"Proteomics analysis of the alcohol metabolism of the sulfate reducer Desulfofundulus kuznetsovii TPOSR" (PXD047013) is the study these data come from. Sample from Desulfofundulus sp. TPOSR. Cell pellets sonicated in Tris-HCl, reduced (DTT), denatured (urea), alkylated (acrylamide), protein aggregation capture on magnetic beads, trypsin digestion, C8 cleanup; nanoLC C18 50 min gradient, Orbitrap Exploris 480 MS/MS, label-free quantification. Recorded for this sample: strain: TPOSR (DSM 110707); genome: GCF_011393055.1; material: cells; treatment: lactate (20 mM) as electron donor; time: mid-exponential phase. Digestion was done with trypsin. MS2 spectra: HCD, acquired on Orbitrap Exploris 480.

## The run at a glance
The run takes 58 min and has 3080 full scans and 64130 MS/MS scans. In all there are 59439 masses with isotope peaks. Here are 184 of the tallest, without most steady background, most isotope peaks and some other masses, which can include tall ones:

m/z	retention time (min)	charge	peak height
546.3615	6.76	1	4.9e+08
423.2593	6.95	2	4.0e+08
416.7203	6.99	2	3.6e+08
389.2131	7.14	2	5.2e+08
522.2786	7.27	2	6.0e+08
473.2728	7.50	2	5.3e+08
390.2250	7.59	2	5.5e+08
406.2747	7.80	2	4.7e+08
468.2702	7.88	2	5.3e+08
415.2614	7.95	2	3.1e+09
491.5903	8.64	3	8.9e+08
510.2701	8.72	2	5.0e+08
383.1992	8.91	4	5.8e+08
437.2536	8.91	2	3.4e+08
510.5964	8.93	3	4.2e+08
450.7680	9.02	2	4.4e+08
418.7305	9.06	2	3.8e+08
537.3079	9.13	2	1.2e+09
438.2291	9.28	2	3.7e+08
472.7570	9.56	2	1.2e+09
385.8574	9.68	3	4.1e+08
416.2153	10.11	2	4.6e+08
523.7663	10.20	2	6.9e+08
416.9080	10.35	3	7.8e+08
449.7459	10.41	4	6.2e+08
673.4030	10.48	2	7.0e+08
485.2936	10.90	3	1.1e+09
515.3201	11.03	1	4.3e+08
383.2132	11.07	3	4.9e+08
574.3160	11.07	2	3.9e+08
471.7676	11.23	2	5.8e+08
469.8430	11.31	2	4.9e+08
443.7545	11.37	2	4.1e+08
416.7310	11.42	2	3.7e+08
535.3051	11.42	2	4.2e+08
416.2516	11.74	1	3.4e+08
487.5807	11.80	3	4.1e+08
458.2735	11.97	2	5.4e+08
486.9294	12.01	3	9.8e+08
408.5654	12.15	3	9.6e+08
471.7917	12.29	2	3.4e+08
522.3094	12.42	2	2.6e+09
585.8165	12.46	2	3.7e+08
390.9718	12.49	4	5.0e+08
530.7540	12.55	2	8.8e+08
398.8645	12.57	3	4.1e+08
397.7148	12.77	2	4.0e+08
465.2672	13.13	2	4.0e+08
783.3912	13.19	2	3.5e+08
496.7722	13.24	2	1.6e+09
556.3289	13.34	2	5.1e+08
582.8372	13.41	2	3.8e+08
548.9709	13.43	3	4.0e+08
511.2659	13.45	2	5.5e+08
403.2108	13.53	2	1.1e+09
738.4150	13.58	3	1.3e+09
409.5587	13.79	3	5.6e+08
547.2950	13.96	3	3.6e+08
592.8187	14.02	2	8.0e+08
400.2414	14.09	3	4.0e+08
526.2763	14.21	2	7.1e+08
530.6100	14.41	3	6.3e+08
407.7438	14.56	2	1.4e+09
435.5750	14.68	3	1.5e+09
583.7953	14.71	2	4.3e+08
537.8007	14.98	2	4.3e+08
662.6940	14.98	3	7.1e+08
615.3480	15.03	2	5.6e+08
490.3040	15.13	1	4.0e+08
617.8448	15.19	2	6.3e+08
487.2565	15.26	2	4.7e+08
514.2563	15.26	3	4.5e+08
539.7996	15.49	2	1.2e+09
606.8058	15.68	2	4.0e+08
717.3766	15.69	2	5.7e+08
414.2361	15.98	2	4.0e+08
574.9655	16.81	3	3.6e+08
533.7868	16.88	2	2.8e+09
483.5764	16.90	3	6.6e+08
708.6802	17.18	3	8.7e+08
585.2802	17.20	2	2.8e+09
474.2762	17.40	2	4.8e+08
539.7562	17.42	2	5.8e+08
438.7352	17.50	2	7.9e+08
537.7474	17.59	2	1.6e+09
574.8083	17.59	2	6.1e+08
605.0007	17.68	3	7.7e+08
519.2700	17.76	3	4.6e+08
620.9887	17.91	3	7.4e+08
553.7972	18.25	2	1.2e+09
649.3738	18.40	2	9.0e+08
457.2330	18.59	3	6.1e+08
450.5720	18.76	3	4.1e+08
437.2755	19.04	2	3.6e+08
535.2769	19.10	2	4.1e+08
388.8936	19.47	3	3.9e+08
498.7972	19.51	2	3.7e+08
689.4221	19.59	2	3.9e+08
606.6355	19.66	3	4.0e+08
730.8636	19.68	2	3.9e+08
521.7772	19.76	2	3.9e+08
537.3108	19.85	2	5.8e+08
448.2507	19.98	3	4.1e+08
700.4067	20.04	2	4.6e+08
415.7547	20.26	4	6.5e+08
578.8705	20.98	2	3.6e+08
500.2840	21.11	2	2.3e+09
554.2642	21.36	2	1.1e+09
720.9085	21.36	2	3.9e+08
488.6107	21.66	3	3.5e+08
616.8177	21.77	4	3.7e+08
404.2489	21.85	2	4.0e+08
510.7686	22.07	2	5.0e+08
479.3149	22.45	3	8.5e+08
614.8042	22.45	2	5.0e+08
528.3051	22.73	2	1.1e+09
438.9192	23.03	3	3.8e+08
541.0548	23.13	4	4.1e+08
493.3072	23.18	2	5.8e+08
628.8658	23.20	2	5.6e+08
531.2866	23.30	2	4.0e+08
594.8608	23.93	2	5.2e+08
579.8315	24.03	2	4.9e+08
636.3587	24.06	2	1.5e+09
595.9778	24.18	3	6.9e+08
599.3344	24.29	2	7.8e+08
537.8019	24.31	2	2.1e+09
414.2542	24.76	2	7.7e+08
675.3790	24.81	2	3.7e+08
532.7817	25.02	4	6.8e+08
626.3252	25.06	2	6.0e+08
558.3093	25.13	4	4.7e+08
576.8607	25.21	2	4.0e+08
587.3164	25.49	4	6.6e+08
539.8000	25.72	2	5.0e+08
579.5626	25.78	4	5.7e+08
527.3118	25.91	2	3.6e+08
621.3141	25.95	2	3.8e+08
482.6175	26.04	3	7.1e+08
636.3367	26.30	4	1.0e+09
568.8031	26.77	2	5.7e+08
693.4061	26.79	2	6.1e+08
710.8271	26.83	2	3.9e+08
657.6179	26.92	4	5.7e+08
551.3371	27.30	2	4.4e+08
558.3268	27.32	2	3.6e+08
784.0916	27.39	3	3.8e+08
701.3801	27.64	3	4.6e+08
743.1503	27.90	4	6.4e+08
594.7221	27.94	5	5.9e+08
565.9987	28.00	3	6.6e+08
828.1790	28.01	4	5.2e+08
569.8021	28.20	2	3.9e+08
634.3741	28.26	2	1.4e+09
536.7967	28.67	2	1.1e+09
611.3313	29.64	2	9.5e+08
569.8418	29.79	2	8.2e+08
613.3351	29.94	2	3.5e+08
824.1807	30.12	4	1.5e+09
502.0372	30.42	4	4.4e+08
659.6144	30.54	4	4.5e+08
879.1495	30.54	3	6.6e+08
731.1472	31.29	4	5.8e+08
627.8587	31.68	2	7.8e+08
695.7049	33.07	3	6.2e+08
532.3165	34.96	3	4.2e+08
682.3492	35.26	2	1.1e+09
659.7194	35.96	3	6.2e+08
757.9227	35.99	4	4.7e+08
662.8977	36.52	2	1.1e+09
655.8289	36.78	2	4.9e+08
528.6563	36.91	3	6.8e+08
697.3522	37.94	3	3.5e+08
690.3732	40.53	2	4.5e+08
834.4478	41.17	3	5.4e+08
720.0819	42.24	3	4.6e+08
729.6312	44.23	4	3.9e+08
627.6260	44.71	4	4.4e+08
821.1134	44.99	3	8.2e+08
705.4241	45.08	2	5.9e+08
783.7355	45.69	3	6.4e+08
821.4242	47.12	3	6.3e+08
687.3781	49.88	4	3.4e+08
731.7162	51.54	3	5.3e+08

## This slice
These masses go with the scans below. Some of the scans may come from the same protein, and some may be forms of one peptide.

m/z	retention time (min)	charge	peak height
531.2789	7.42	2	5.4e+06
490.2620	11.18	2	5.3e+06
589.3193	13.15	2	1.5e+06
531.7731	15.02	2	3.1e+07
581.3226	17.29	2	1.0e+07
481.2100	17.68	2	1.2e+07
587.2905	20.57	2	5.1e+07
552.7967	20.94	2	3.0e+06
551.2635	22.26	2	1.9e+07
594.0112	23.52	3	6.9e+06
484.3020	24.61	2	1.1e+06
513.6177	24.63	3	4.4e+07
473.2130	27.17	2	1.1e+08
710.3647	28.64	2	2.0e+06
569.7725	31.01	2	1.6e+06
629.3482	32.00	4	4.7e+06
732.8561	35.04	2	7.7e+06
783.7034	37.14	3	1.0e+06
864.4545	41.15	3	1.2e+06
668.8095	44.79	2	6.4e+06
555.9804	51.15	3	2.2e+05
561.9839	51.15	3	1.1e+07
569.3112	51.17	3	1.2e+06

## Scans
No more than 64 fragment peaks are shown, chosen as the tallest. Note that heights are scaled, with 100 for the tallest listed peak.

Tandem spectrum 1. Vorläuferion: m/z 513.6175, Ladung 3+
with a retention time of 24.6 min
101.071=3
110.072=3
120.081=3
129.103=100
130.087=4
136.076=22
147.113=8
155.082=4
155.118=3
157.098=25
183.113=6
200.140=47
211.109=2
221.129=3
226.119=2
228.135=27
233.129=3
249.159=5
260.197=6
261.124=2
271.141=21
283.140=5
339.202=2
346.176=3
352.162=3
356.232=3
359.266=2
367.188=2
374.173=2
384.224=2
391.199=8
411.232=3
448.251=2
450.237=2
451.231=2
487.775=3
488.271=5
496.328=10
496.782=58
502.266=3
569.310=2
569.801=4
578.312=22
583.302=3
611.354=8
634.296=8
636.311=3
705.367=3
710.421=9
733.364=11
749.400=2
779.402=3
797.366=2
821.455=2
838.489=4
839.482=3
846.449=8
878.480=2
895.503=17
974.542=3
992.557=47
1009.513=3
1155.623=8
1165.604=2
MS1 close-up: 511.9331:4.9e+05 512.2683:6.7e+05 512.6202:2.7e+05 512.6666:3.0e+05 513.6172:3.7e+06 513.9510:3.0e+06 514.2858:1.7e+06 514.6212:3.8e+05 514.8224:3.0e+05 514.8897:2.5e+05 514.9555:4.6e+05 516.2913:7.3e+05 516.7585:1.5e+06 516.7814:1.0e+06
Fragment assignments: 101.071 immonium Q; 110.072 immonium H; 129.103 a2; 130.087 y1-NH3; 136.076 immonium Y; 147.113 y1; 155.082 internal-PG; 157.098 b2; 200.140 internal-NI-CO; 228.135 internal-NI; 233.129 internal-YP-CO; 260.197 y2; 261.124 internal-YP; 271.141 b3; 283.140 internal-PGQ; 352.162 internal-VDH; 356.232 a4; 359.266 y3; 384.224 b4; 391.199 internal-NIY; 411.232 y7-NH3++; 448.251 y8++; 451.231 internal-VDHV; 487.775 y9-H2O++; 488.271 y9-NH3++; 496.328 y4; 496.782 y9++; 569.310 y10-H2O++; 569.801 y10-NH3++; 578.312 y10++; 611.354 y5; 634.296 internal-PGQVDH; 710.421 y6; 821.455 y7-NH3; 878.480 y8-NH3; 895.503 y8; 974.542 y9-H2O; 992.557 y9; 1155.623 y10
Interpretation: GVNIYPGQVDHVLK [near certain, 99%]
From: Phenylacetate-coenzyme A ligase (SAMN02745219_00225, A0A1M6APC6, Desulfofundulus thermosubterraneus)

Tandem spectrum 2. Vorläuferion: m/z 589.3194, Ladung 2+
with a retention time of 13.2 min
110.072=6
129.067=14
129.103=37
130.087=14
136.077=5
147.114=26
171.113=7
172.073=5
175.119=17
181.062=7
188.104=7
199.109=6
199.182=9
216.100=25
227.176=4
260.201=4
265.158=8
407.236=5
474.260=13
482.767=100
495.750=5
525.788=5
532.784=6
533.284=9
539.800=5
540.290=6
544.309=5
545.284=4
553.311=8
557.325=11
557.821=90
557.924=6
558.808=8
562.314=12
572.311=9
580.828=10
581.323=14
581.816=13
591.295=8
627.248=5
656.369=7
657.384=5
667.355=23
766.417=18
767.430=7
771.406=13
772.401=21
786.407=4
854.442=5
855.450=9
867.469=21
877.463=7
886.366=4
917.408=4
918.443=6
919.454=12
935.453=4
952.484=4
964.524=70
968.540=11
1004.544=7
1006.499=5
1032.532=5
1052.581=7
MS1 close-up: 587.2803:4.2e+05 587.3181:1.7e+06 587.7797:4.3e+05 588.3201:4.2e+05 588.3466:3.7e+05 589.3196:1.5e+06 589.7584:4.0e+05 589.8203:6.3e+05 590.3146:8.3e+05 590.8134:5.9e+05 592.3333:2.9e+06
Fragment assignments: 129.103 y1-H2O; 130.087 y1-NH3; 147.114 y1; 199.182 a2; 227.176 b2; 260.201 y2; 407.236 y3; 532.784 y9++; 557.325 precursor-CH4SO++; 656.369 b6; 771.406 b7; 854.442 b8-CH4SO; 918.443 b8
Interpretation: ILGRTDDM(ox)IK [very likely, 90%]
From: Phenylacetate-coenzyme A ligase (SAMN02745219_00225, A0A1M6APC6, Desulfofundulus thermosubterraneus)

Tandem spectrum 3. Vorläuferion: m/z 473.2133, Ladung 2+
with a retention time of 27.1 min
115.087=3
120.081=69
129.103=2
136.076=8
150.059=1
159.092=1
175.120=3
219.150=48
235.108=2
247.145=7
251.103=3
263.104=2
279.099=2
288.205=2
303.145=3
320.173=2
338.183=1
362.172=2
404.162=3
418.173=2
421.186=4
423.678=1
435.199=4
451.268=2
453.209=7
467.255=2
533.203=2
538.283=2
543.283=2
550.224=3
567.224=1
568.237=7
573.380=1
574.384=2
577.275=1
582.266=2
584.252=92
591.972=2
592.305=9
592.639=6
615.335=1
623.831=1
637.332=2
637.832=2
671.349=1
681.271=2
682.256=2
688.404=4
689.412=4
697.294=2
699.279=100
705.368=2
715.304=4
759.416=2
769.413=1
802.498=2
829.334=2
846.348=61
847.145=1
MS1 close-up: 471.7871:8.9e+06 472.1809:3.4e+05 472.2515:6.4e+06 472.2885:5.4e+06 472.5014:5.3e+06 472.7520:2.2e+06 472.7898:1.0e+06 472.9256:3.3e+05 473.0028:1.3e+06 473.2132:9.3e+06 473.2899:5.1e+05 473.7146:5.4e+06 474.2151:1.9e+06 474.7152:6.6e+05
Fragment assignments: 120.081 immonium F; 136.076 immonium Y; 150.059 y1; 219.150 a2; 235.108 internal-FD-CO; 247.145 b2; 251.103 internal-DY-CO; 263.104 internal-FD; 279.099 internal-DY; 320.173 internal-YR; 362.172 b3; 404.162 y3-NH3; 421.186 y3; 423.678 y6++; 435.199 internal-DYR; 550.224 internal-DYRD; 567.224 y4-NH3; 582.266 internal-FDYR; 584.252 y4; 681.271 y5-H2O; 682.256 y5-NH3; 699.279 y5; 846.348 y6
Interpretation: VFDYRDM [near certain, 99%]
From: Phenylacetate-coenzyme A ligase (SAMN02745219_00225, A0A1M6APC6, Desulfofundulus thermosubterraneus)

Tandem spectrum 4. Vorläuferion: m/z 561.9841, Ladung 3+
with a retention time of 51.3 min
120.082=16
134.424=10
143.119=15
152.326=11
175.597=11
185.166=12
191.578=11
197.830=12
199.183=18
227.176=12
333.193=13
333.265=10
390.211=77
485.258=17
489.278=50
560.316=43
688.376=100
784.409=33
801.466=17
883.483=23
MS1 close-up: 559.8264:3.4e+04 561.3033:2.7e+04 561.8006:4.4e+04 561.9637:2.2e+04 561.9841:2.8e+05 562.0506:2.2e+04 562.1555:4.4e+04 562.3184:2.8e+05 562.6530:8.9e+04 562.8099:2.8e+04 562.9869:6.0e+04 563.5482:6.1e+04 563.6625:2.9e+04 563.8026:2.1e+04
Fragment assignments: 199.183 a2; 227.176 b2; 333.193 y3; 390.211 y4; 485.258 b4; 489.278 y5; 560.316 y6; 688.376 y8; 784.409 b7; 801.466 y9; 883.483 b8
Interpretation: ILEELADVLGAAVGASR [near certain, 99%]
From: Electron transfer flavoprotein subunit alpha/FixB family protein (GFC01_17520, A0A6N7IWT0, Desulfofundulus thermobenzoicus)

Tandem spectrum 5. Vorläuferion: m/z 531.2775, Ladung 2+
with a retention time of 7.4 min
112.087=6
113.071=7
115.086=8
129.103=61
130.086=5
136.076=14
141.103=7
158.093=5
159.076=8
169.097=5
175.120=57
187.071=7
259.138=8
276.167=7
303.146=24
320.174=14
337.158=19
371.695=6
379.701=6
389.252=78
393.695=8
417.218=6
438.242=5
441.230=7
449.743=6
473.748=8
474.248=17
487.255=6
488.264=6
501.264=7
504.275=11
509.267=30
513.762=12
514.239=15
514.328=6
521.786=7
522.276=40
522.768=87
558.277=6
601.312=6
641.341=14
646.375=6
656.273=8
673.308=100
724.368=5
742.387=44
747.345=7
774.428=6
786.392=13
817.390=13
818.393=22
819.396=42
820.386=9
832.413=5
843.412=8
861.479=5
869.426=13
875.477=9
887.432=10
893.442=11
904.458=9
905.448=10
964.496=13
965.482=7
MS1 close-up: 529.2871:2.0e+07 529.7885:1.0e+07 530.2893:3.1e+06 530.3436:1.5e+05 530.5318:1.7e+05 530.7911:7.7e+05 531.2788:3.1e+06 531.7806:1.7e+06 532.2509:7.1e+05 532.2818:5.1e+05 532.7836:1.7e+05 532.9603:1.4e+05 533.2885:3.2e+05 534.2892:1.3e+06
Fragment assignments: 112.087 immonium R-NH3; 136.076 immonium Y; 158.093 y1-NH3; 175.120 y1; 259.138 y2-NH3; 276.167 y2; 303.146 b2-NH3; 320.174 b2; 337.158 b5++; 371.695 y6++; 389.252 y3; 393.695 b6++; 441.230 y7-NH3++; 449.743 y7++; 487.255 y4-NH3; 504.275 y4; 522.276 precursor-H2O++; 522.768 precursor-NH3++; 558.277 b4; 641.341 y5; 656.273 b5-NH3; 673.308 b5; 724.368 y6-H2O; 742.387 y6; 786.392 b6; 869.426 b7-H2O; 887.432 b7
Interpretation: YRTHDITR [very likely, 90%]
From: Phenylacetate-coenzyme A ligase (SAMN02745219_00225, A0A1M6APC6, Desulfofundulus thermosubterraneus)

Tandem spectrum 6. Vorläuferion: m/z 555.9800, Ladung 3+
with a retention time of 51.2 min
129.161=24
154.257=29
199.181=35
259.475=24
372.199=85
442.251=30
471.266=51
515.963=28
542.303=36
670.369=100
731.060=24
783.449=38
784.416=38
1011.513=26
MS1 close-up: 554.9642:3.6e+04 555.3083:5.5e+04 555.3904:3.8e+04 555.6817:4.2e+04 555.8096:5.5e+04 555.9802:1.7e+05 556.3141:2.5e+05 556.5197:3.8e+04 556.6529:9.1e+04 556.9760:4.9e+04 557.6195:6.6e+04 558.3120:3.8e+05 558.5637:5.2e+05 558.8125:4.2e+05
Fragment assignments: 199.181 a2; 372.199 y4; 471.266 y5; 542.303 y6; 670.369 y8; 783.449 y9; 784.416 b7
Interpretation: ILEELADVLGAAVGAS(-h2o)R [long shot, 35%]
From: Electron transfer flavoprotein subunit alpha/FixB family protein (GFC01_17520, A0A6N7IWT0, Desulfofundulus thermobenzoicus), if the peptide is right

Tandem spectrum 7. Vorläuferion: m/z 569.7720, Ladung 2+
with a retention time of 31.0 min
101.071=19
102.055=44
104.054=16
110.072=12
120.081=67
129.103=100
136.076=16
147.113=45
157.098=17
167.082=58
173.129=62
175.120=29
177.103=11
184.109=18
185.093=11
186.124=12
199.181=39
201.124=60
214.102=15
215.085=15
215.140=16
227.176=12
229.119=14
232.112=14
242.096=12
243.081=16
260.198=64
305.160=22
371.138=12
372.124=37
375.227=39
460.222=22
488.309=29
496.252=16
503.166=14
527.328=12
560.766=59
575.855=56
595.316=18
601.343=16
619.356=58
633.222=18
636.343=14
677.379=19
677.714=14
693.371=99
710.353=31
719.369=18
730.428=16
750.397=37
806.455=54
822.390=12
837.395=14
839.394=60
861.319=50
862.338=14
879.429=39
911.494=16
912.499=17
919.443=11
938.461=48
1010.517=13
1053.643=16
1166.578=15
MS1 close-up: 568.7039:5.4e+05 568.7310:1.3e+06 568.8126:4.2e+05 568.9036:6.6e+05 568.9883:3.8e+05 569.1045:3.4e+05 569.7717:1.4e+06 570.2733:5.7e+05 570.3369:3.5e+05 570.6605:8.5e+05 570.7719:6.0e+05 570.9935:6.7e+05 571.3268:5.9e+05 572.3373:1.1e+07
Fragment assignments: 101.071 a1; 102.055 immonium E; 104.054 immonium M; 129.103 y1-H2O; 147.113 y1; 232.112 a2; 242.096 b2-H2O; 243.081 b2-NH3; 260.198 y2; 371.138 b3-H2O; 372.124 b3-NH3; 375.227 y3; 488.309 y4; 503.166 b4-NH3; 560.766 precursor-H2O++; 601.343 y5-H2O; 619.356 y5; 633.222 b5-H2O; 750.397 y6; 861.319 b7-H2O; 879.429 y7
Interpretation: QMEMMIDLK [near certain, 99%]
From: Phenylacetate-coenzyme A ligase (SAMN02745219_00225, A0A1M6APC6, Desulfofundulus thermosubterraneus)

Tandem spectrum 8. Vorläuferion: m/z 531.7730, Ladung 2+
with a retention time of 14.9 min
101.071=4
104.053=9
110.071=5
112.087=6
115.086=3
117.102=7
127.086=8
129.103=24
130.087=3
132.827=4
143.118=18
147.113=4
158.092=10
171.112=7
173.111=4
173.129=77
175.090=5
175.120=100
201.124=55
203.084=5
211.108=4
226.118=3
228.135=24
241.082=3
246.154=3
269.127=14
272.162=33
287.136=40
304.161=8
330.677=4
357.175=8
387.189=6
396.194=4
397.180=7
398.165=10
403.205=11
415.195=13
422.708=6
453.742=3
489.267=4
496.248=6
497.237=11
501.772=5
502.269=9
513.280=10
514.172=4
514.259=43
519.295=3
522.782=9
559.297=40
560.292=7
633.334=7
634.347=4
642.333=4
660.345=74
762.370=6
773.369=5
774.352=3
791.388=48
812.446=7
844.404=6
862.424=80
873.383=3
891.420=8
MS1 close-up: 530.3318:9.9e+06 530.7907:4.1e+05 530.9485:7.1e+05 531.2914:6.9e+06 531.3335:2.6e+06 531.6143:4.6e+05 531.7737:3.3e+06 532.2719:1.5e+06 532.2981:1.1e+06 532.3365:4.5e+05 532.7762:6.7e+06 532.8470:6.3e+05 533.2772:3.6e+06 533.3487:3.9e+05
Fragment assignments: 104.053 immonium M; 112.087 immonium R-NH3; 158.092 y1-NH3; 173.129 a2; 175.090 internal-AM-CO; 175.120 y1; 201.124 b2; 203.084 internal-AM; 272.162 b3; 330.677 y6++; 387.189 y7-H2O++; 396.194 y7++; 403.205 b4; 422.708 y8-H2O++; 559.297 y5; 642.333 b7-H2O; 660.345 b7; 773.369 y7-H2O; 791.388 y7; 862.424 y8
Interpretation: SLAMTGVNNR [near certain, 99%]
From: Phenylacetate-coenzyme A ligase (SAMN02745219_00225, A0A1M6APC6, Desulfofundulus thermosubterraneus)

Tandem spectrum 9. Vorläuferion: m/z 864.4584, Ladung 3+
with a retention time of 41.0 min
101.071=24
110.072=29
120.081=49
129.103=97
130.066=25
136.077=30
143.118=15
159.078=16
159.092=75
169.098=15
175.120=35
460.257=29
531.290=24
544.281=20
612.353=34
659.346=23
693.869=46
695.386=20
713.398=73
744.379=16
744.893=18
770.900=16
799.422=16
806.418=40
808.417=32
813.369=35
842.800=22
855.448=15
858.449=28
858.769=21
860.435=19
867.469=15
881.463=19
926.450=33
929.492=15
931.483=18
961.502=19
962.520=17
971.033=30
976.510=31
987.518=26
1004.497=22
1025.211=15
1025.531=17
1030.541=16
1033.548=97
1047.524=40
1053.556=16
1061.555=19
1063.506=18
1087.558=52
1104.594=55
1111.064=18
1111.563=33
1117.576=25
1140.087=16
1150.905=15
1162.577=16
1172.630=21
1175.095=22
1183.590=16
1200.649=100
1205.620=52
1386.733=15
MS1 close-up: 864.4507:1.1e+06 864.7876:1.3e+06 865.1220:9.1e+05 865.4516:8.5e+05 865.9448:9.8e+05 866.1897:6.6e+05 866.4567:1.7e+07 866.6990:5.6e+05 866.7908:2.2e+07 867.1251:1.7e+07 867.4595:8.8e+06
Fragment assignments: 101.071 immonium Q; 120.081 immonium F; 136.077 immonium Y; 159.092 immonium W; 175.120 y1; 460.257 y4; 531.290 y5; 544.281 b10++; 612.353 b5; 659.346 y6; 693.869 b12++; 695.386 b6-H2O; 713.398 b6; 744.379 b13++; 770.900 b14-H2O++; 799.422 b15-H2O++; 806.418 y7; 808.417 b15++; 858.449 precursor-H2O+++; 858.769 precursor-NH3+++; 867.469 b8; 931.483 y18-NH3++; 976.510 y9; 1030.541 b9; 1033.548 y10; 1087.558 b10; 1104.594 y11; 1111.064 y21++; 1111.563 y21++ 13C; 1183.590 b11-NH3; 1200.649 b11; 1205.620 y12; 1386.733 b12
Interpretation: DRVQITPGYGLWTAGIGFQAGVER [near certain, 99%]
From: Phenylacetate-coenzyme A ligase (SAMN02745219_00225, A0A1M6APC6, Desulfofundulus thermosubterraneus)

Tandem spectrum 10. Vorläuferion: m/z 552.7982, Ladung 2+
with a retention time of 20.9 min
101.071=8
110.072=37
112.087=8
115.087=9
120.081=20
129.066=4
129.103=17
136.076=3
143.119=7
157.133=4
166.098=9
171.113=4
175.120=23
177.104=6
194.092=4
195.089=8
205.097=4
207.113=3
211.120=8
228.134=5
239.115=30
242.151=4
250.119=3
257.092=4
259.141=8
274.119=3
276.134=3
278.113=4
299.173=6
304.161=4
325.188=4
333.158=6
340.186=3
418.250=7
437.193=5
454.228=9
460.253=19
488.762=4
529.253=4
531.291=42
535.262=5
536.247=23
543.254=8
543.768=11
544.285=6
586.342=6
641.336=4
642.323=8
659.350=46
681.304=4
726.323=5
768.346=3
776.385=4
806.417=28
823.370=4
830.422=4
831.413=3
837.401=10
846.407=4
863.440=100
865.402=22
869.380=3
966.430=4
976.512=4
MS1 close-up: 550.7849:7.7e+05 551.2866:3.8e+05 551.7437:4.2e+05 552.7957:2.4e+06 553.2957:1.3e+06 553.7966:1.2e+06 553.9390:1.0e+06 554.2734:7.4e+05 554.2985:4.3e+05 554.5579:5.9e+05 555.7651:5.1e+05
Against scan 9, the neutral mass is about 1486.77 Da lighter. The peaks in common include that scan's y1, y4, y5, y6 and y7.
Fragment assignments: 101.071 a2; 112.087 immonium R-NH3; 120.081 immonium F; 129.066 b2; 143.119 internal-GI-CO; 171.113 internal-GI; 175.120 y1; 177.104 internal-GF-CO; 205.097 internal-GF; 228.134 internal-GIG; 242.151 b3; 276.134 internal-FQ; 299.173 b4; 304.161 y2; 333.158 internal-GFQ; 460.253 y4; 488.762 y9++; 531.291 y5; 544.285 precursor-NH3++; 641.336 y6-H2O; 642.323 y6-NH3; 659.350 y6; 806.417 y7; 846.407 y8-NH3; 863.440 y8
Interpretation: AGIGFQAGVER [near certain, 99%]
From: Phenylacetate-coenzyme A ligase (SAMN02745219_00225, A0A1M6APC6, Desulfofundulus thermosubterraneus)

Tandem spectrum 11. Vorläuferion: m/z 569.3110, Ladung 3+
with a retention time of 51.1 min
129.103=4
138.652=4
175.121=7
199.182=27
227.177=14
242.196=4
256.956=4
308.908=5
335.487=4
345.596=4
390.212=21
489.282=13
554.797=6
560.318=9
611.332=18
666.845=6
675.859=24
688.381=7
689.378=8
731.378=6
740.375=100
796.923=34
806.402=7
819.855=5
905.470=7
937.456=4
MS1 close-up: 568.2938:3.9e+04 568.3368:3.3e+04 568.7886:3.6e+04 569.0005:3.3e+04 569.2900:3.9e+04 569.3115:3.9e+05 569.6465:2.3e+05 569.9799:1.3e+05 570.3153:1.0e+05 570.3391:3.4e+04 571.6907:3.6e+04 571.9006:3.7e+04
Compared with scan 4, this peptide measures about 21.98 Da heavier. Shared peaks include that scan's b2, y4, y5, y6 and y8. Shifted by that mass: scan 4's b7 to 806.402, b8 to 905.470.
Fragment assignments: 175.121 y1; 199.182 a2; 227.177 b2; 390.212 y4; 489.282 y5; 554.797 y12++; 560.318 y6; 611.332 y13++; 666.845 y14-H2O++; 675.859 y14++; 688.381 y8; 731.378 y15-H2O++; 740.375 y15++; 796.923 y16++; 806.402 b7; 905.470 b8
Interpretation: ILEELADVLGAAVGASR + a sodium ion in place of a proton (+21.982 Da) (site open) [very likely, 90%]
From: Electron transfer flavoprotein subunit alpha/FixB family protein (GFC01_17520, A0A6N7IWT0, Desulfofundulus thermobenzoicus)

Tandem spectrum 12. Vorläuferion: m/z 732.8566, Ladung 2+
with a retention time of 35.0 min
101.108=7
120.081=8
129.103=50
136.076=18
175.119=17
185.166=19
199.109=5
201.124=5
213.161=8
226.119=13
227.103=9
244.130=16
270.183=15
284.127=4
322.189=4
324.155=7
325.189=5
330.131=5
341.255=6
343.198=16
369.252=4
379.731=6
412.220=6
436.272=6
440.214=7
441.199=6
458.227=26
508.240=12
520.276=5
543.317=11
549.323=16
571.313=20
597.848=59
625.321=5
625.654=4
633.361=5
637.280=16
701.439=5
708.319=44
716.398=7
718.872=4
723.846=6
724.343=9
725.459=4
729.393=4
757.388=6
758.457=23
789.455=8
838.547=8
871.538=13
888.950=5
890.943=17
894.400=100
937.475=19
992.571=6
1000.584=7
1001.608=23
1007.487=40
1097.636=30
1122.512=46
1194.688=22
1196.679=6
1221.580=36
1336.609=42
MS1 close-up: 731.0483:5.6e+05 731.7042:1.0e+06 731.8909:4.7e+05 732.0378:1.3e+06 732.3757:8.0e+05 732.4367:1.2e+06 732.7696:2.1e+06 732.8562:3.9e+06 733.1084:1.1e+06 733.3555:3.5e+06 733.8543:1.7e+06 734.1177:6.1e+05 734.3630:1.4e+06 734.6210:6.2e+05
Fragment assignments: 101.108 a1; 175.119 y1; 226.119 b2-H2O; 227.103 b2-NH3; 244.130 b2; 325.189 b3-H2O; 330.131 internal-DVD; 343.198 b3; 440.214 b4-H2O; 441.199 b4-NH3; 458.227 b4; 508.240 y4; 543.317 a5; 571.313 b5; 637.280 y5; 708.319 y6; 723.846 precursor-H2O++; 724.343 precursor-NH3++; 729.393 a6; 757.388 b6; 894.400 y7; 1007.487 y8; 1122.512 y9; 1221.580 y10; 1336.609 y11
Interpretation: KDVDIWAEMMAR [near certain, 99%]
From: Phenylacetate-coenzyme A ligase (SAMN02745219_00225, A0A1M6APC6, Desulfofundulus thermosubterraneus)

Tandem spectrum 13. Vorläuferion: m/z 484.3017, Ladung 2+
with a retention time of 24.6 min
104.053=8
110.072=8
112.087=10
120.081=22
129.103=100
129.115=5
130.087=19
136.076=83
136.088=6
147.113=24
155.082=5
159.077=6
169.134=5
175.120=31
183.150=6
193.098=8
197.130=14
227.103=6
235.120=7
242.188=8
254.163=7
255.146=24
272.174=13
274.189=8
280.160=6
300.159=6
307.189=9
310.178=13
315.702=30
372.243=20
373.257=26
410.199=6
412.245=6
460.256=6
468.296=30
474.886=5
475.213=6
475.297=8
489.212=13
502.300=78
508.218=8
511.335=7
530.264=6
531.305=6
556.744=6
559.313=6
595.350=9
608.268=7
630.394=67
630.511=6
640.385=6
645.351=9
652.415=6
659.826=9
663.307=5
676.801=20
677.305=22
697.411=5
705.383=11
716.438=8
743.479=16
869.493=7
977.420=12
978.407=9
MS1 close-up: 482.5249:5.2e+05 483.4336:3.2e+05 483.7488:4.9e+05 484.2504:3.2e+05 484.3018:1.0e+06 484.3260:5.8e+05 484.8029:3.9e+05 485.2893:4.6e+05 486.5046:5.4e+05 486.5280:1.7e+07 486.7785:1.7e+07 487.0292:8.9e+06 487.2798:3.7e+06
Fragment assignments: 112.087 immonium R-NH3; 129.115 immonium R; 175.120 y1; 197.130 a2; 274.189 y2; 307.189 y5-NH3++; 315.702 y5++; 372.243 y6++; 373.257 y3; 475.297 precursor-H2O++; 502.300 y4; 595.350 b5; 630.394 y5; 743.479 y6
Interpretation: (pyro)-QIIKEVVR [near certain, 99%]
From: Electron transfer flavoprotein subunit alpha/FixB family protein (GFC01_17520, A0A6N7IWT0, Desulfofundulus thermobenzoicus)

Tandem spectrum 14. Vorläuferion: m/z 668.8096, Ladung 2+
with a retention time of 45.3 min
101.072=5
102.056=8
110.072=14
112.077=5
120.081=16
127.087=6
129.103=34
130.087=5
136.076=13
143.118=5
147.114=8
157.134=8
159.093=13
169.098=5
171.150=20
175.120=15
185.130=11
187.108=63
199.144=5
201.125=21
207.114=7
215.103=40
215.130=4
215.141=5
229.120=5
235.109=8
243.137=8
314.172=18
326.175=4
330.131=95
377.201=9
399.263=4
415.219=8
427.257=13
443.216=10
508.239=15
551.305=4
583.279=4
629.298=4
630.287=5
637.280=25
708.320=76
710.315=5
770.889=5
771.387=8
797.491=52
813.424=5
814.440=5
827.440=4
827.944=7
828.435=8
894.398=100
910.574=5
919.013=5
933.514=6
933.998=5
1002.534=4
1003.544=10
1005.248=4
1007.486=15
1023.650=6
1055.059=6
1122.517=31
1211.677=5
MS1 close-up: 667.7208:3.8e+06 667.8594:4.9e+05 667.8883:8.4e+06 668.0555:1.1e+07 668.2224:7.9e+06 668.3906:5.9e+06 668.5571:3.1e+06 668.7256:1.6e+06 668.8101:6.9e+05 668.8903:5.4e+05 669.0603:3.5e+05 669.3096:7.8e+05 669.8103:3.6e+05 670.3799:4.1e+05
Relative to scan 12, this peptide measures about 128.09 Da lighter. The peaks in common include scan 12's y1, y4, y5, y6, y7, y8 and y9. Moved by the same mass: that scan's b3 to 215.103 (b2 here), b4 to 330.131 (b3 here), b5 to 443.216 (b4 here), b6 to 629.298 (b5 here).
Fragment assignments: 102.056 immonium E; 159.093 immonium W; 175.120 y1; 187.108 a2; 201.125 internal-DI-CO; 215.103 b2; 229.120 internal-DI; 330.131 b3; 377.201 y3; 415.219 a4; 443.216 b4; 508.239 y4; 629.298 b5; 637.280 y5; 708.320 y6; 894.398 y7; 1007.486 y8; 1122.517 y9
Interpretation: DVDIWAEMMAR [near certain, 99%]
From: Phenylacetate-coenzyme A ligase (SAMN02745219_00225, A0A1M6APC6, Desulfofundulus thermosubterraneus)

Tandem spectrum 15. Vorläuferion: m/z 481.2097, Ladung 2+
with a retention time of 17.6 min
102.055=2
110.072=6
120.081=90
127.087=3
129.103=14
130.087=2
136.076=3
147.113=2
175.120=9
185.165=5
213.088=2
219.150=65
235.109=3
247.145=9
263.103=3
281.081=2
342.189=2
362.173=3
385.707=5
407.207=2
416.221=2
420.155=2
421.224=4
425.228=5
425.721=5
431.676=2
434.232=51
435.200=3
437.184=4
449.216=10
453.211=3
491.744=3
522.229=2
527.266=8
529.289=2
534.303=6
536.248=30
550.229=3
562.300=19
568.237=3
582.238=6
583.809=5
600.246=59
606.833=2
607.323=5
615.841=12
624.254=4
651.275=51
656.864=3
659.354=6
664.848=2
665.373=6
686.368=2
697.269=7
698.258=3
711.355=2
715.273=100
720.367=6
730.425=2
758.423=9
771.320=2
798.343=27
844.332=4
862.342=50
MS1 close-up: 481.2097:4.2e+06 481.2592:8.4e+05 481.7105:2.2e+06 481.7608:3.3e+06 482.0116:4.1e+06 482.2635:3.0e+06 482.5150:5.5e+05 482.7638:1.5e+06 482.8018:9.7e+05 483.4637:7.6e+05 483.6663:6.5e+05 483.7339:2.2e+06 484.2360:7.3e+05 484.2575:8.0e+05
Against scan 3, this peptide measures about 15.99 Da heavier. Shared peaks include scan 3's b2 and b3. Moved by the same mass, divided by the ion's charge: that scan's y3 to 437.184, y4 to 600.246, y5 to 715.273, y6 to 862.342, y6++ to 431.676.
Fragment assignments: 102.055 y1-CH4SO; 120.081 immonium F; 136.076 immonium Y; 219.150 a2; 235.109 internal-FD-CO; 247.145 b2; 263.103 internal-FD; 281.081 y2; 362.173 b3; 420.155 y3-NH3; 431.676 y6++; 435.200 internal-DYR; 437.184 y3; 536.248 y4-CH4SO; 550.229 internal-DYRD; 582.238 y4-H2O; 600.246 y4; 651.275 y5-CH4SO; 697.269 y5-H2O; 715.273 y5; 798.343 y6-CH4SO; 844.332 y6-H2O; 862.342 y6
Interpretation: VFDYRDM(ox) [near certain, 99%]
From: Phenylacetate-coenzyme A ligase (SAMN02745219_00225, A0A1M6APC6, Desulfofundulus thermosubterraneus)

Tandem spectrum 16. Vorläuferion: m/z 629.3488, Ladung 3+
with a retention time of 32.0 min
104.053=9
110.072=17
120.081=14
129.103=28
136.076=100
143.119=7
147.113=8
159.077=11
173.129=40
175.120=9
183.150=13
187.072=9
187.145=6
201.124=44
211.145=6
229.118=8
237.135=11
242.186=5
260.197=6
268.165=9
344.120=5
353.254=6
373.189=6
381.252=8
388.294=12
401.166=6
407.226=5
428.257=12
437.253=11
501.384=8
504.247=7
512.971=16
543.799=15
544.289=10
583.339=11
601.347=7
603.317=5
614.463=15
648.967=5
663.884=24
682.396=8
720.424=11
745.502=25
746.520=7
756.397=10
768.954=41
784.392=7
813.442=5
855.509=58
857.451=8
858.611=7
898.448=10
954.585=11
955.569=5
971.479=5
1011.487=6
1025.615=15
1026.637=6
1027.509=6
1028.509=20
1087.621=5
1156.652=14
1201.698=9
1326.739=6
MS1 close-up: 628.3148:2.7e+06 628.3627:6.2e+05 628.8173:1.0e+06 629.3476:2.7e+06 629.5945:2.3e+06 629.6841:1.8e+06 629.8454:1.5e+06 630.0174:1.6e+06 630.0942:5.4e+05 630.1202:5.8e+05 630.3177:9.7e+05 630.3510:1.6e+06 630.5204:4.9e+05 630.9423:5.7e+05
Fragment assignments: 104.053 immonium M; 136.076 immonium Y; 159.077 a2; 175.120 y1; 187.072 b2; 268.165 internal-PLG; 373.189 internal-GLMA; 381.252 internal-PLGL; 428.257 y7++; 512.971 y14+++; 663.884 y12++; 720.424 y13++; 768.954 y14++; 855.509 y7; 954.585 y8; 1025.615 y9; 1156.652 y10
Interpretation: DAYPLGLMAVPEKQVVR [near certain, 99%]
From: Phenylacetate-coenzyme A ligase (SAMN02745219_00225, A0A1M6APC6, Desulfofundulus thermosubterraneus)
Apparently also in the isolation window: SIVHPSYNSNTLNNDIMLIKLK, 4+, precursor 629.35. Ions: 147.113 y1; 201.124 b2; 260.197 y2; 388.294 y3; 437.253 b4; 614.463 y5; 745.502 y6; 898.448 b8; 1201.698 y10

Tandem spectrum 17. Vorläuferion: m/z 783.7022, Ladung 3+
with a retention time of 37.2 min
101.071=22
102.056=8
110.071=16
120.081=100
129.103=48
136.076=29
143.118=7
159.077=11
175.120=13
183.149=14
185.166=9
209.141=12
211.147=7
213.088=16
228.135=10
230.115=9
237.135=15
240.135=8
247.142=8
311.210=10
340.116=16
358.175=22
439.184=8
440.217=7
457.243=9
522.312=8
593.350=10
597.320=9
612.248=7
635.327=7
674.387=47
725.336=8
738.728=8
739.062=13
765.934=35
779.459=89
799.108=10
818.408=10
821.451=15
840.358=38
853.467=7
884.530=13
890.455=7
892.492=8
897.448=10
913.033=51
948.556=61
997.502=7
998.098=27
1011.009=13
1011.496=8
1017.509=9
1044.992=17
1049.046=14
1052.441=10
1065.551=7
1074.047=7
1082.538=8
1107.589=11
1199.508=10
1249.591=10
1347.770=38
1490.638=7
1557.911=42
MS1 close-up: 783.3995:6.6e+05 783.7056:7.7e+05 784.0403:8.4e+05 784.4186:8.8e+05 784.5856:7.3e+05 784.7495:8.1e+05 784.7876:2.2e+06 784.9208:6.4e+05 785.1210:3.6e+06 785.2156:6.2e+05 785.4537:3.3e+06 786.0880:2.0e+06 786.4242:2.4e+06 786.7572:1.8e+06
Fragment assignments: no ion series assigned
Interpretation: no reliable match

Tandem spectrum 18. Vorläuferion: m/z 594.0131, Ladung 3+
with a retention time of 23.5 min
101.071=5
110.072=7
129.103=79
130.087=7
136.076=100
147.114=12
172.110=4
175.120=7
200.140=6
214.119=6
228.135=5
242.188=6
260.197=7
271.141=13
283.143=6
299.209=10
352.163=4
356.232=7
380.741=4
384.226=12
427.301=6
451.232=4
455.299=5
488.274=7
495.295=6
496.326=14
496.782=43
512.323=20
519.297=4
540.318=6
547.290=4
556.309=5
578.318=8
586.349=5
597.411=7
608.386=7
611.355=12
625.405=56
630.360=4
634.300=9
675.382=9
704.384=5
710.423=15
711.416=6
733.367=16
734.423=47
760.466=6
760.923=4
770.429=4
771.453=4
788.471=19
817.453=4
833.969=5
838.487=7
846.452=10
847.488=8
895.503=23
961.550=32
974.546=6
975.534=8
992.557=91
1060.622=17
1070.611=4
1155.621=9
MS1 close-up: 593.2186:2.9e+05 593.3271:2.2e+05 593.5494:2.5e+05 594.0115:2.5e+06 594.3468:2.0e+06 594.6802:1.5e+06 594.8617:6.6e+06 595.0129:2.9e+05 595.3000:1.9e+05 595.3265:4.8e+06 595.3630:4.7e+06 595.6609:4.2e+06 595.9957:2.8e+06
Compared with scan 1, this peptide measures about 241.19 Da heavier. Shared peaks include scan 1's y4, y5, y6, y8, y9, y9++, y10 and y10++. Shifted by that mass: that scan's b3 to 512.323 (b5 here), b4 to 625.405 (b6 here).
Fragment assignments: 101.071 immonium Q; 110.072 immonium H; 129.103 y1-H2O; 130.087 y1-NH3; 136.076 immonium Y; 147.114 y1; 200.140 internal-NI-CO; 214.119 internal-VN; 228.135 internal-NI; 242.188 b2; 260.197 y2; 271.141 internal-GVN; 283.143 internal-PGQ; 299.209 b3; 352.163 internal-VDH; 384.226 internal-GVNI; 451.232 internal-VDHV; 488.274 y9-NH3++; 495.295 b5-NH3; 496.326 y4; 496.782 y9++; 512.323 b5; 578.318 y10++; 597.411 a6; 608.386 b6-NH3; 611.355 y5; 625.405 b6; 634.300 internal-PGQVDH; 710.423 y6; 760.923 b14++; 771.453 b7-NH3; 788.471 b7; 817.453 b15++; 833.969 y15++; 838.487 y7; 895.503 y8; 974.546 y9-H2O; 975.534 y9-NH3; 992.557 y9; 1070.611 b10; 1155.621 y10
Interpretation: IKGVNIYPGQVDHVLK [near certain, 99%]
From: Phenylacetate-coenzyme A ligase (SAMN02745219_00225, A0A1M6APC6, Desulfofundulus thermosubterraneus)
Apparently also in the isolation window: KVNIPSYLVR, 2+, precursor 594.86. Ions: 175.120 y1; 455.299 b4; 734.423 y6; 961.550 y8; 1060.622 y9

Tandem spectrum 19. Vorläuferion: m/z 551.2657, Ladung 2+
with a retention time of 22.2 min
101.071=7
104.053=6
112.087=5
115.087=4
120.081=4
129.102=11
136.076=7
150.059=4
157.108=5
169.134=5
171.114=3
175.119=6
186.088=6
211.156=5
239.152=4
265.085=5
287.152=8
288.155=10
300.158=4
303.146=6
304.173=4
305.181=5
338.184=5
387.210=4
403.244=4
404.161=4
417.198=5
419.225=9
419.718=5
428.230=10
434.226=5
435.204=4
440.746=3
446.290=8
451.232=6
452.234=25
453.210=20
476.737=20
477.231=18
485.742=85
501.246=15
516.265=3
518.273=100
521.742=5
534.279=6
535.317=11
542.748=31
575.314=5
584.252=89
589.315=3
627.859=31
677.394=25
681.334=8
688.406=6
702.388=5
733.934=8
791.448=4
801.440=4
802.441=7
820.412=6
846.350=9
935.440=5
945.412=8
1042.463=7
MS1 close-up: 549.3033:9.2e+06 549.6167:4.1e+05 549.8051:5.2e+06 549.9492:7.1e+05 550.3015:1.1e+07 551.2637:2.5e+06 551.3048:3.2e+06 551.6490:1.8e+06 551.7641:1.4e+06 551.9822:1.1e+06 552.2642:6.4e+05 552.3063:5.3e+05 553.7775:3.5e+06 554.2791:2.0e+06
Against scan 3, the neutral mass is about 156.10 Da heavier. Shared peaks include that scan's y1, y4 and y6. Shifted by that mass: scan 3's b2 to 403.244 (b3 here), b3 to 518.273 (b4 here).
Fragment assignments: 104.053 immonium M; 112.087 immonium R-NH3; 120.081 immonium F; 136.076 immonium Y; 150.059 y1; 239.152 b2-NH3; 265.085 y2; 403.244 b3; 404.161 y3-NH3; 419.225 b6++; 476.737 b7++; 501.246 b4-NH3; 518.273 b4; 542.748 precursor-NH3++; 584.252 y4; 681.334 b5; 820.412 b6-NH3; 846.350 y6; 935.440 b7-NH3; 945.412 y7
Interpretation: RVFDYRDM [near certain, 99%]
From: Phenylacetate-coenzyme A ligase (SAMN02745219_00225, A0A1M6APC6, Desulfofundulus thermosubterraneus)

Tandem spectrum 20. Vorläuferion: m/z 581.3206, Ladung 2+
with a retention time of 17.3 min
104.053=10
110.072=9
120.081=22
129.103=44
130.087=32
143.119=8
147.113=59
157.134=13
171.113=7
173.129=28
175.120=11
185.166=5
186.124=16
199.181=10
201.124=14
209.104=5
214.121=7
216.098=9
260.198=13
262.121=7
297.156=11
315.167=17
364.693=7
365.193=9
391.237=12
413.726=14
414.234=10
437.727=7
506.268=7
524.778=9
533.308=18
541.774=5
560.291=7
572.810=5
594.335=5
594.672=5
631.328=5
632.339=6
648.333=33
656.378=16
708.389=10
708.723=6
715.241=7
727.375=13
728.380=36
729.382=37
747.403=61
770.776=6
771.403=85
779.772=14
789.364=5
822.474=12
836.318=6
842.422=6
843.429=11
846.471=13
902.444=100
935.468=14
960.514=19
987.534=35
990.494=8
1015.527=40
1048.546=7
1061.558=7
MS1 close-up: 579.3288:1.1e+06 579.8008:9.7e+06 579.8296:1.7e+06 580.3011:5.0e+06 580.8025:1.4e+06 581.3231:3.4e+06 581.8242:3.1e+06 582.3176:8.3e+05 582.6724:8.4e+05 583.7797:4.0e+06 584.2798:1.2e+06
Compared with scan 2, the neutral mass is about 16.00 Da lighter. Shared peaks include that scan's b6, b7, y1 and y2. Moved by the same mass, divided by the ion's charge: scan 2's b8 to 902.444, y3 to 391.237, y9++ to 524.778.
Fragment assignments: 104.053 immonium M; 129.103 y1-H2O; 130.087 y1-NH3; 147.113 y1; 199.181 a2; 260.198 y2; 391.237 y3; 506.268 y4; 524.778 y9++; 572.810 precursor-NH3++; 656.378 b6; 771.403 b7; 902.444 b8; 935.468 y8; 987.534 a9; 1015.527 b9; 1048.546 y9
Interpretation: ILGRTDDMIK [near certain, 99%]
From: Phenylacetate-coenzyme A ligase (SAMN02745219_00225, A0A1M6APC6, Desulfofundulus thermosubterraneus)

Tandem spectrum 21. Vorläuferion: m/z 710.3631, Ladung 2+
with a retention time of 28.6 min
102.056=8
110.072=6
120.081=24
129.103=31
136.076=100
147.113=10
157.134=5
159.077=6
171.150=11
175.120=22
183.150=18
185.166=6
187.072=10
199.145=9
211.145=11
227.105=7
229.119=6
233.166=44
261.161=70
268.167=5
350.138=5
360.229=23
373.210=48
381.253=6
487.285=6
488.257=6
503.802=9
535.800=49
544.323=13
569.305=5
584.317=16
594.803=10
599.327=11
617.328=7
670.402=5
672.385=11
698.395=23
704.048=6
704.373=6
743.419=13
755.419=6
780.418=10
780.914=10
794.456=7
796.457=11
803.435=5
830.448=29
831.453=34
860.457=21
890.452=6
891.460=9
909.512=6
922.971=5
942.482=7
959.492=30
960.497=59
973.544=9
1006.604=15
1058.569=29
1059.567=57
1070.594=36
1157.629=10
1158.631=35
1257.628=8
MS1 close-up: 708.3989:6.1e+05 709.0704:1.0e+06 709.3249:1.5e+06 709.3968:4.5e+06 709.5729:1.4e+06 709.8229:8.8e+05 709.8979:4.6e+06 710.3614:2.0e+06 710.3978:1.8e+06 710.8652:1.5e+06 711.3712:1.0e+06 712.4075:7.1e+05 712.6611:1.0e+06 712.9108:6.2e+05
Fragment assignments: 102.056 immonium E; 129.103 y1-H2O; 136.076 immonium Y; 147.113 y1; 159.077 a2; 187.072 b2; 268.167 internal-PLG; 350.138 b3; 373.210 y3; 381.253 internal-PLGL; 503.802 y10-CH4SO++; 535.800 y10++; 599.327 internal-PLGLM(ox)A; 617.328 y11++; 796.457 y8-CH4SO; 803.435 y7; 860.457 y8; 973.544 y9; 1070.594 y10
Interpretation: DAYPLGLM(ox)AVPEK [near certain, 99%]
From: Phenylacetate-coenzyme A ligase (SAMN02745219_00225, A0A1M6APC6, Desulfofundulus thermosubterraneus)

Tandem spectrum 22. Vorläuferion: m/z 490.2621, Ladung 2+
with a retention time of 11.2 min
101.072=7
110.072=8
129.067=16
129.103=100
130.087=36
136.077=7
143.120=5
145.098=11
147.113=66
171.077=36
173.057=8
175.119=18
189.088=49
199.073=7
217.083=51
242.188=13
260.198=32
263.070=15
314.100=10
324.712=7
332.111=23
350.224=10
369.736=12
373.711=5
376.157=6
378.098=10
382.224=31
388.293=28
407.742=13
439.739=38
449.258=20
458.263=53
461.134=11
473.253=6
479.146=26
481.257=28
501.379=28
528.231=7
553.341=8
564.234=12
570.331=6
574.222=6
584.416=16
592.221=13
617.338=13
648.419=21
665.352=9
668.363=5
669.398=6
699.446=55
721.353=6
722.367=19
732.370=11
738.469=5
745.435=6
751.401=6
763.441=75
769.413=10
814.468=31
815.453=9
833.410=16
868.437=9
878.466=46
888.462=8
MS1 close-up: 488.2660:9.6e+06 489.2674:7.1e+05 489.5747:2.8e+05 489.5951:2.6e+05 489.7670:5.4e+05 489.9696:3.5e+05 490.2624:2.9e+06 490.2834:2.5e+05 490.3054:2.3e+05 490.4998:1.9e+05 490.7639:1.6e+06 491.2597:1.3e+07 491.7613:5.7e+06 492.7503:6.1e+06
Fragment assignments: 129.103 y1-H2O; 130.087 y1-NH3; 147.113 y1; 189.088 a2; 199.073 b2-H2O; 217.083 b2; 242.188 y2-H2O; 260.198 y2; 263.070 internal-DM(ox); 314.100 b3-H2O; 324.712 y5++; 332.111 b3; 350.224 y6-CH4SO++; 373.711 y6-NH3++; 376.157 internal-DM(ox)I; 378.098 internal-DDM(ox); 382.224 y6++; 388.293 y3; 407.742 y7-CH4SO++; 439.739 y7++; 458.263 precursor-CH4SO++; 461.134 b4-H2O; 479.146 b4; 481.257 precursor-H2O++; 501.379 y4; 528.231 b5-CH4SO; 574.222 b5-H2O; 584.416 y5-CH4SO; 648.419 y5; 699.446 y6-CH4SO; 745.435 y6-H2O; 763.441 y6; 769.413 b7-CH4SO; 814.468 y7-CH4SO; 833.410 b7; 878.466 y7
Interpretation: TDDM(ox)IKIK [near certain, 99%]
From: Phenylacetate-coenzyme A ligase (SAMN02745219_00225, A0A1M6APC6, Desulfofundulus thermosubterraneus)

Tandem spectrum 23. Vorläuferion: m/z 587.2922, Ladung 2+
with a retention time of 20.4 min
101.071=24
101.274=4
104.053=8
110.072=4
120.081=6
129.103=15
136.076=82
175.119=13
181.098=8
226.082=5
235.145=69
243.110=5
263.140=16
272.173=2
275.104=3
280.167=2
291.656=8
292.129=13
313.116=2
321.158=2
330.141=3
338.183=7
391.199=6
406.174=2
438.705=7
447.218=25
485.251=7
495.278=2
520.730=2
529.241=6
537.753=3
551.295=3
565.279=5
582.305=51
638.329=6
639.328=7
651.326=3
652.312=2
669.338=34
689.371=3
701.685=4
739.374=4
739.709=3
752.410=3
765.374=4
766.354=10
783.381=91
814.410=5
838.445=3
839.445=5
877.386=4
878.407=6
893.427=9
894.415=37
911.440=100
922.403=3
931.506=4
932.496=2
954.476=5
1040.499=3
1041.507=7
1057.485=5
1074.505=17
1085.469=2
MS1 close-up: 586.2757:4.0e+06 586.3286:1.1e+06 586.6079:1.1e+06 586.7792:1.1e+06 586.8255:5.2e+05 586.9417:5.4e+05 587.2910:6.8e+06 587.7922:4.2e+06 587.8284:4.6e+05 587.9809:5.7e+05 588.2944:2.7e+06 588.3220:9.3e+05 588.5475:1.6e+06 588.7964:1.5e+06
Fragment assignments: 101.071 immonium Q; 120.081 immonium F; 136.076 immonium Y; 175.119 y1; 235.145 a2; 243.110 internal-QN; 263.140 b2; 291.656 y4++; 292.129 internal-YQ; 321.158 y2-NH3; 330.141 internal-QNS; 338.183 y2; 391.199 b3; 406.174 internal-YQN; 447.218 y7-H2O++; 485.251 y3; 529.241 y8-NH3++; 537.753 y8++; 565.279 y4-NH3; 582.305 y4; 651.326 y5-H2O; 652.312 y5-NH3; 669.338 y5; 765.374 y6-H2O; 766.354 y6-NH3; 783.381 y6; 893.427 y7-H2O; 894.415 y7-NH3; 911.440 y7; 1057.485 y8-NH3; 1074.505 y8
Interpretation: VYQNSPFYR [near certain, 99%]
From: Phenylacetate-coenzyme A ligase (SAMN02745219_00225, A0A1M6APC6, Desulfofundulus thermosubterraneus)

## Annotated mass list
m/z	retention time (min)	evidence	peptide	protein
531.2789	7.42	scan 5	YRTHDITR	Phenylacetate-coenzyme A ligase (A0A1M6APC6)
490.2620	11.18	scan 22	TDDM(ox)IKIK	Phenylacetate-coenzyme A ligase (A0A1M6APC6)
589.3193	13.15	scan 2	ILGRTDDM(ox)IK	Phenylacetate-coenzyme A ligase (A0A1M6APC6)
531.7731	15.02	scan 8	SLAMTGVNNR	Phenylacetate-coenzyme A ligase (A0A1M6APC6)
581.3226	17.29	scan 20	ILGRTDDMIK	Phenylacetate-coenzyme A ligase (A0A1M6APC6)
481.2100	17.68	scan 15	VFDYRDM(ox)	Phenylacetate-coenzyme A ligase (A0A1M6APC6)
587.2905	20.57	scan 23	VYQNSPFYR	Phenylacetate-coenzyme A ligase (A0A1M6APC6)
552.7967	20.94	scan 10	AGIGFQAGVER	Phenylacetate-coenzyme A ligase (A0A1M6APC6)
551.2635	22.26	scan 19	RVFDYRDM	Phenylacetate-coenzyme A ligase (A0A1M6APC6)
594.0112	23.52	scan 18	IKGVNIYPGQVDHVLK	Phenylacetate-coenzyme A ligase (A0A1M6APC6)
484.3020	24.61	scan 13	(pyro)-QIIKEVVR	Electron transfer flavoprotein subunit alpha/FixB family protein (A0A6N7IWT0)
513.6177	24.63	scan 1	GVNIYPGQVDHVLK	Phenylacetate-coenzyme A ligase (A0A1M6APC6)
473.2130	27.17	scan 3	VFDYRDM	Phenylacetate-coenzyme A ligase (A0A1M6APC6)
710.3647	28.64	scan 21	DAYPLGLM(ox)AVPEK	Phenylacetate-coenzyme A ligase (A0A1M6APC6)
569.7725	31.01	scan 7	QMEMMIDLK	Phenylacetate-coenzyme A ligase (A0A1M6APC6)
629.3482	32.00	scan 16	DAYPLGLMAVPEKQVVR	Phenylacetate-coenzyme A ligase (A0A1M6APC6)
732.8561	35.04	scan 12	KDVDIWAEMMAR	Phenylacetate-coenzyme A ligase (A0A1M6APC6)
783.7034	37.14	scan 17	no label	-
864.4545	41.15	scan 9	DRVQITPGYGLWTAGIGFQAGVER	Phenylacetate-coenzyme A ligase (A0A1M6APC6)
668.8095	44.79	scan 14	DVDIWAEMMAR	Phenylacetate-coenzyme A ligase (A0A1M6APC6)
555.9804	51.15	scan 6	ILEELADVLGAAVGAS(-h2o)R (only a guess)	Electron transfer flavoprotein subunit alpha/FixB family protein (A0A6N7IWT0), if the peptide is right
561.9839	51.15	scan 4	ILEELADVLGAAVGASR	Electron transfer flavoprotein subunit alpha/FixB family protein (A0A6N7IWT0)
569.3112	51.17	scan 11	ILEELADVLGAAVGASR, carrying a sodium ion in place of a proton (+21.982 Da) at an undetermined site	Electron transfer flavoprotein subunit alpha/FixB family protein (A0A6N7IWT0)

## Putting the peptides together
- Scans 1, 2, 3, 5, 7, 8, 9, 10, 12, 14, 15, 16, 18, 19, 20, 21, 22 and 23: 16 peptides of Phenylacetate-coenzyme A ligase (SAMN02745219_00225, A0A1M6APC6, Desulfofundulus thermosubterraneus). These scans cover residues 33-41, 73-89, 108-153, 169-177, 299-306, 324-349 and 421-428 of its 428 residues.
- Scans 4, 11 and 13: 2 peptides of Electron transfer flavoprotein subunit alpha/FixB family protein (GFC01_17520, A0A6N7IWT0, Desulfofundulus thermobenzoicus). These scans cover residues 188-195 and 224-240 of its 326 residues. Scan 6 may belong here too.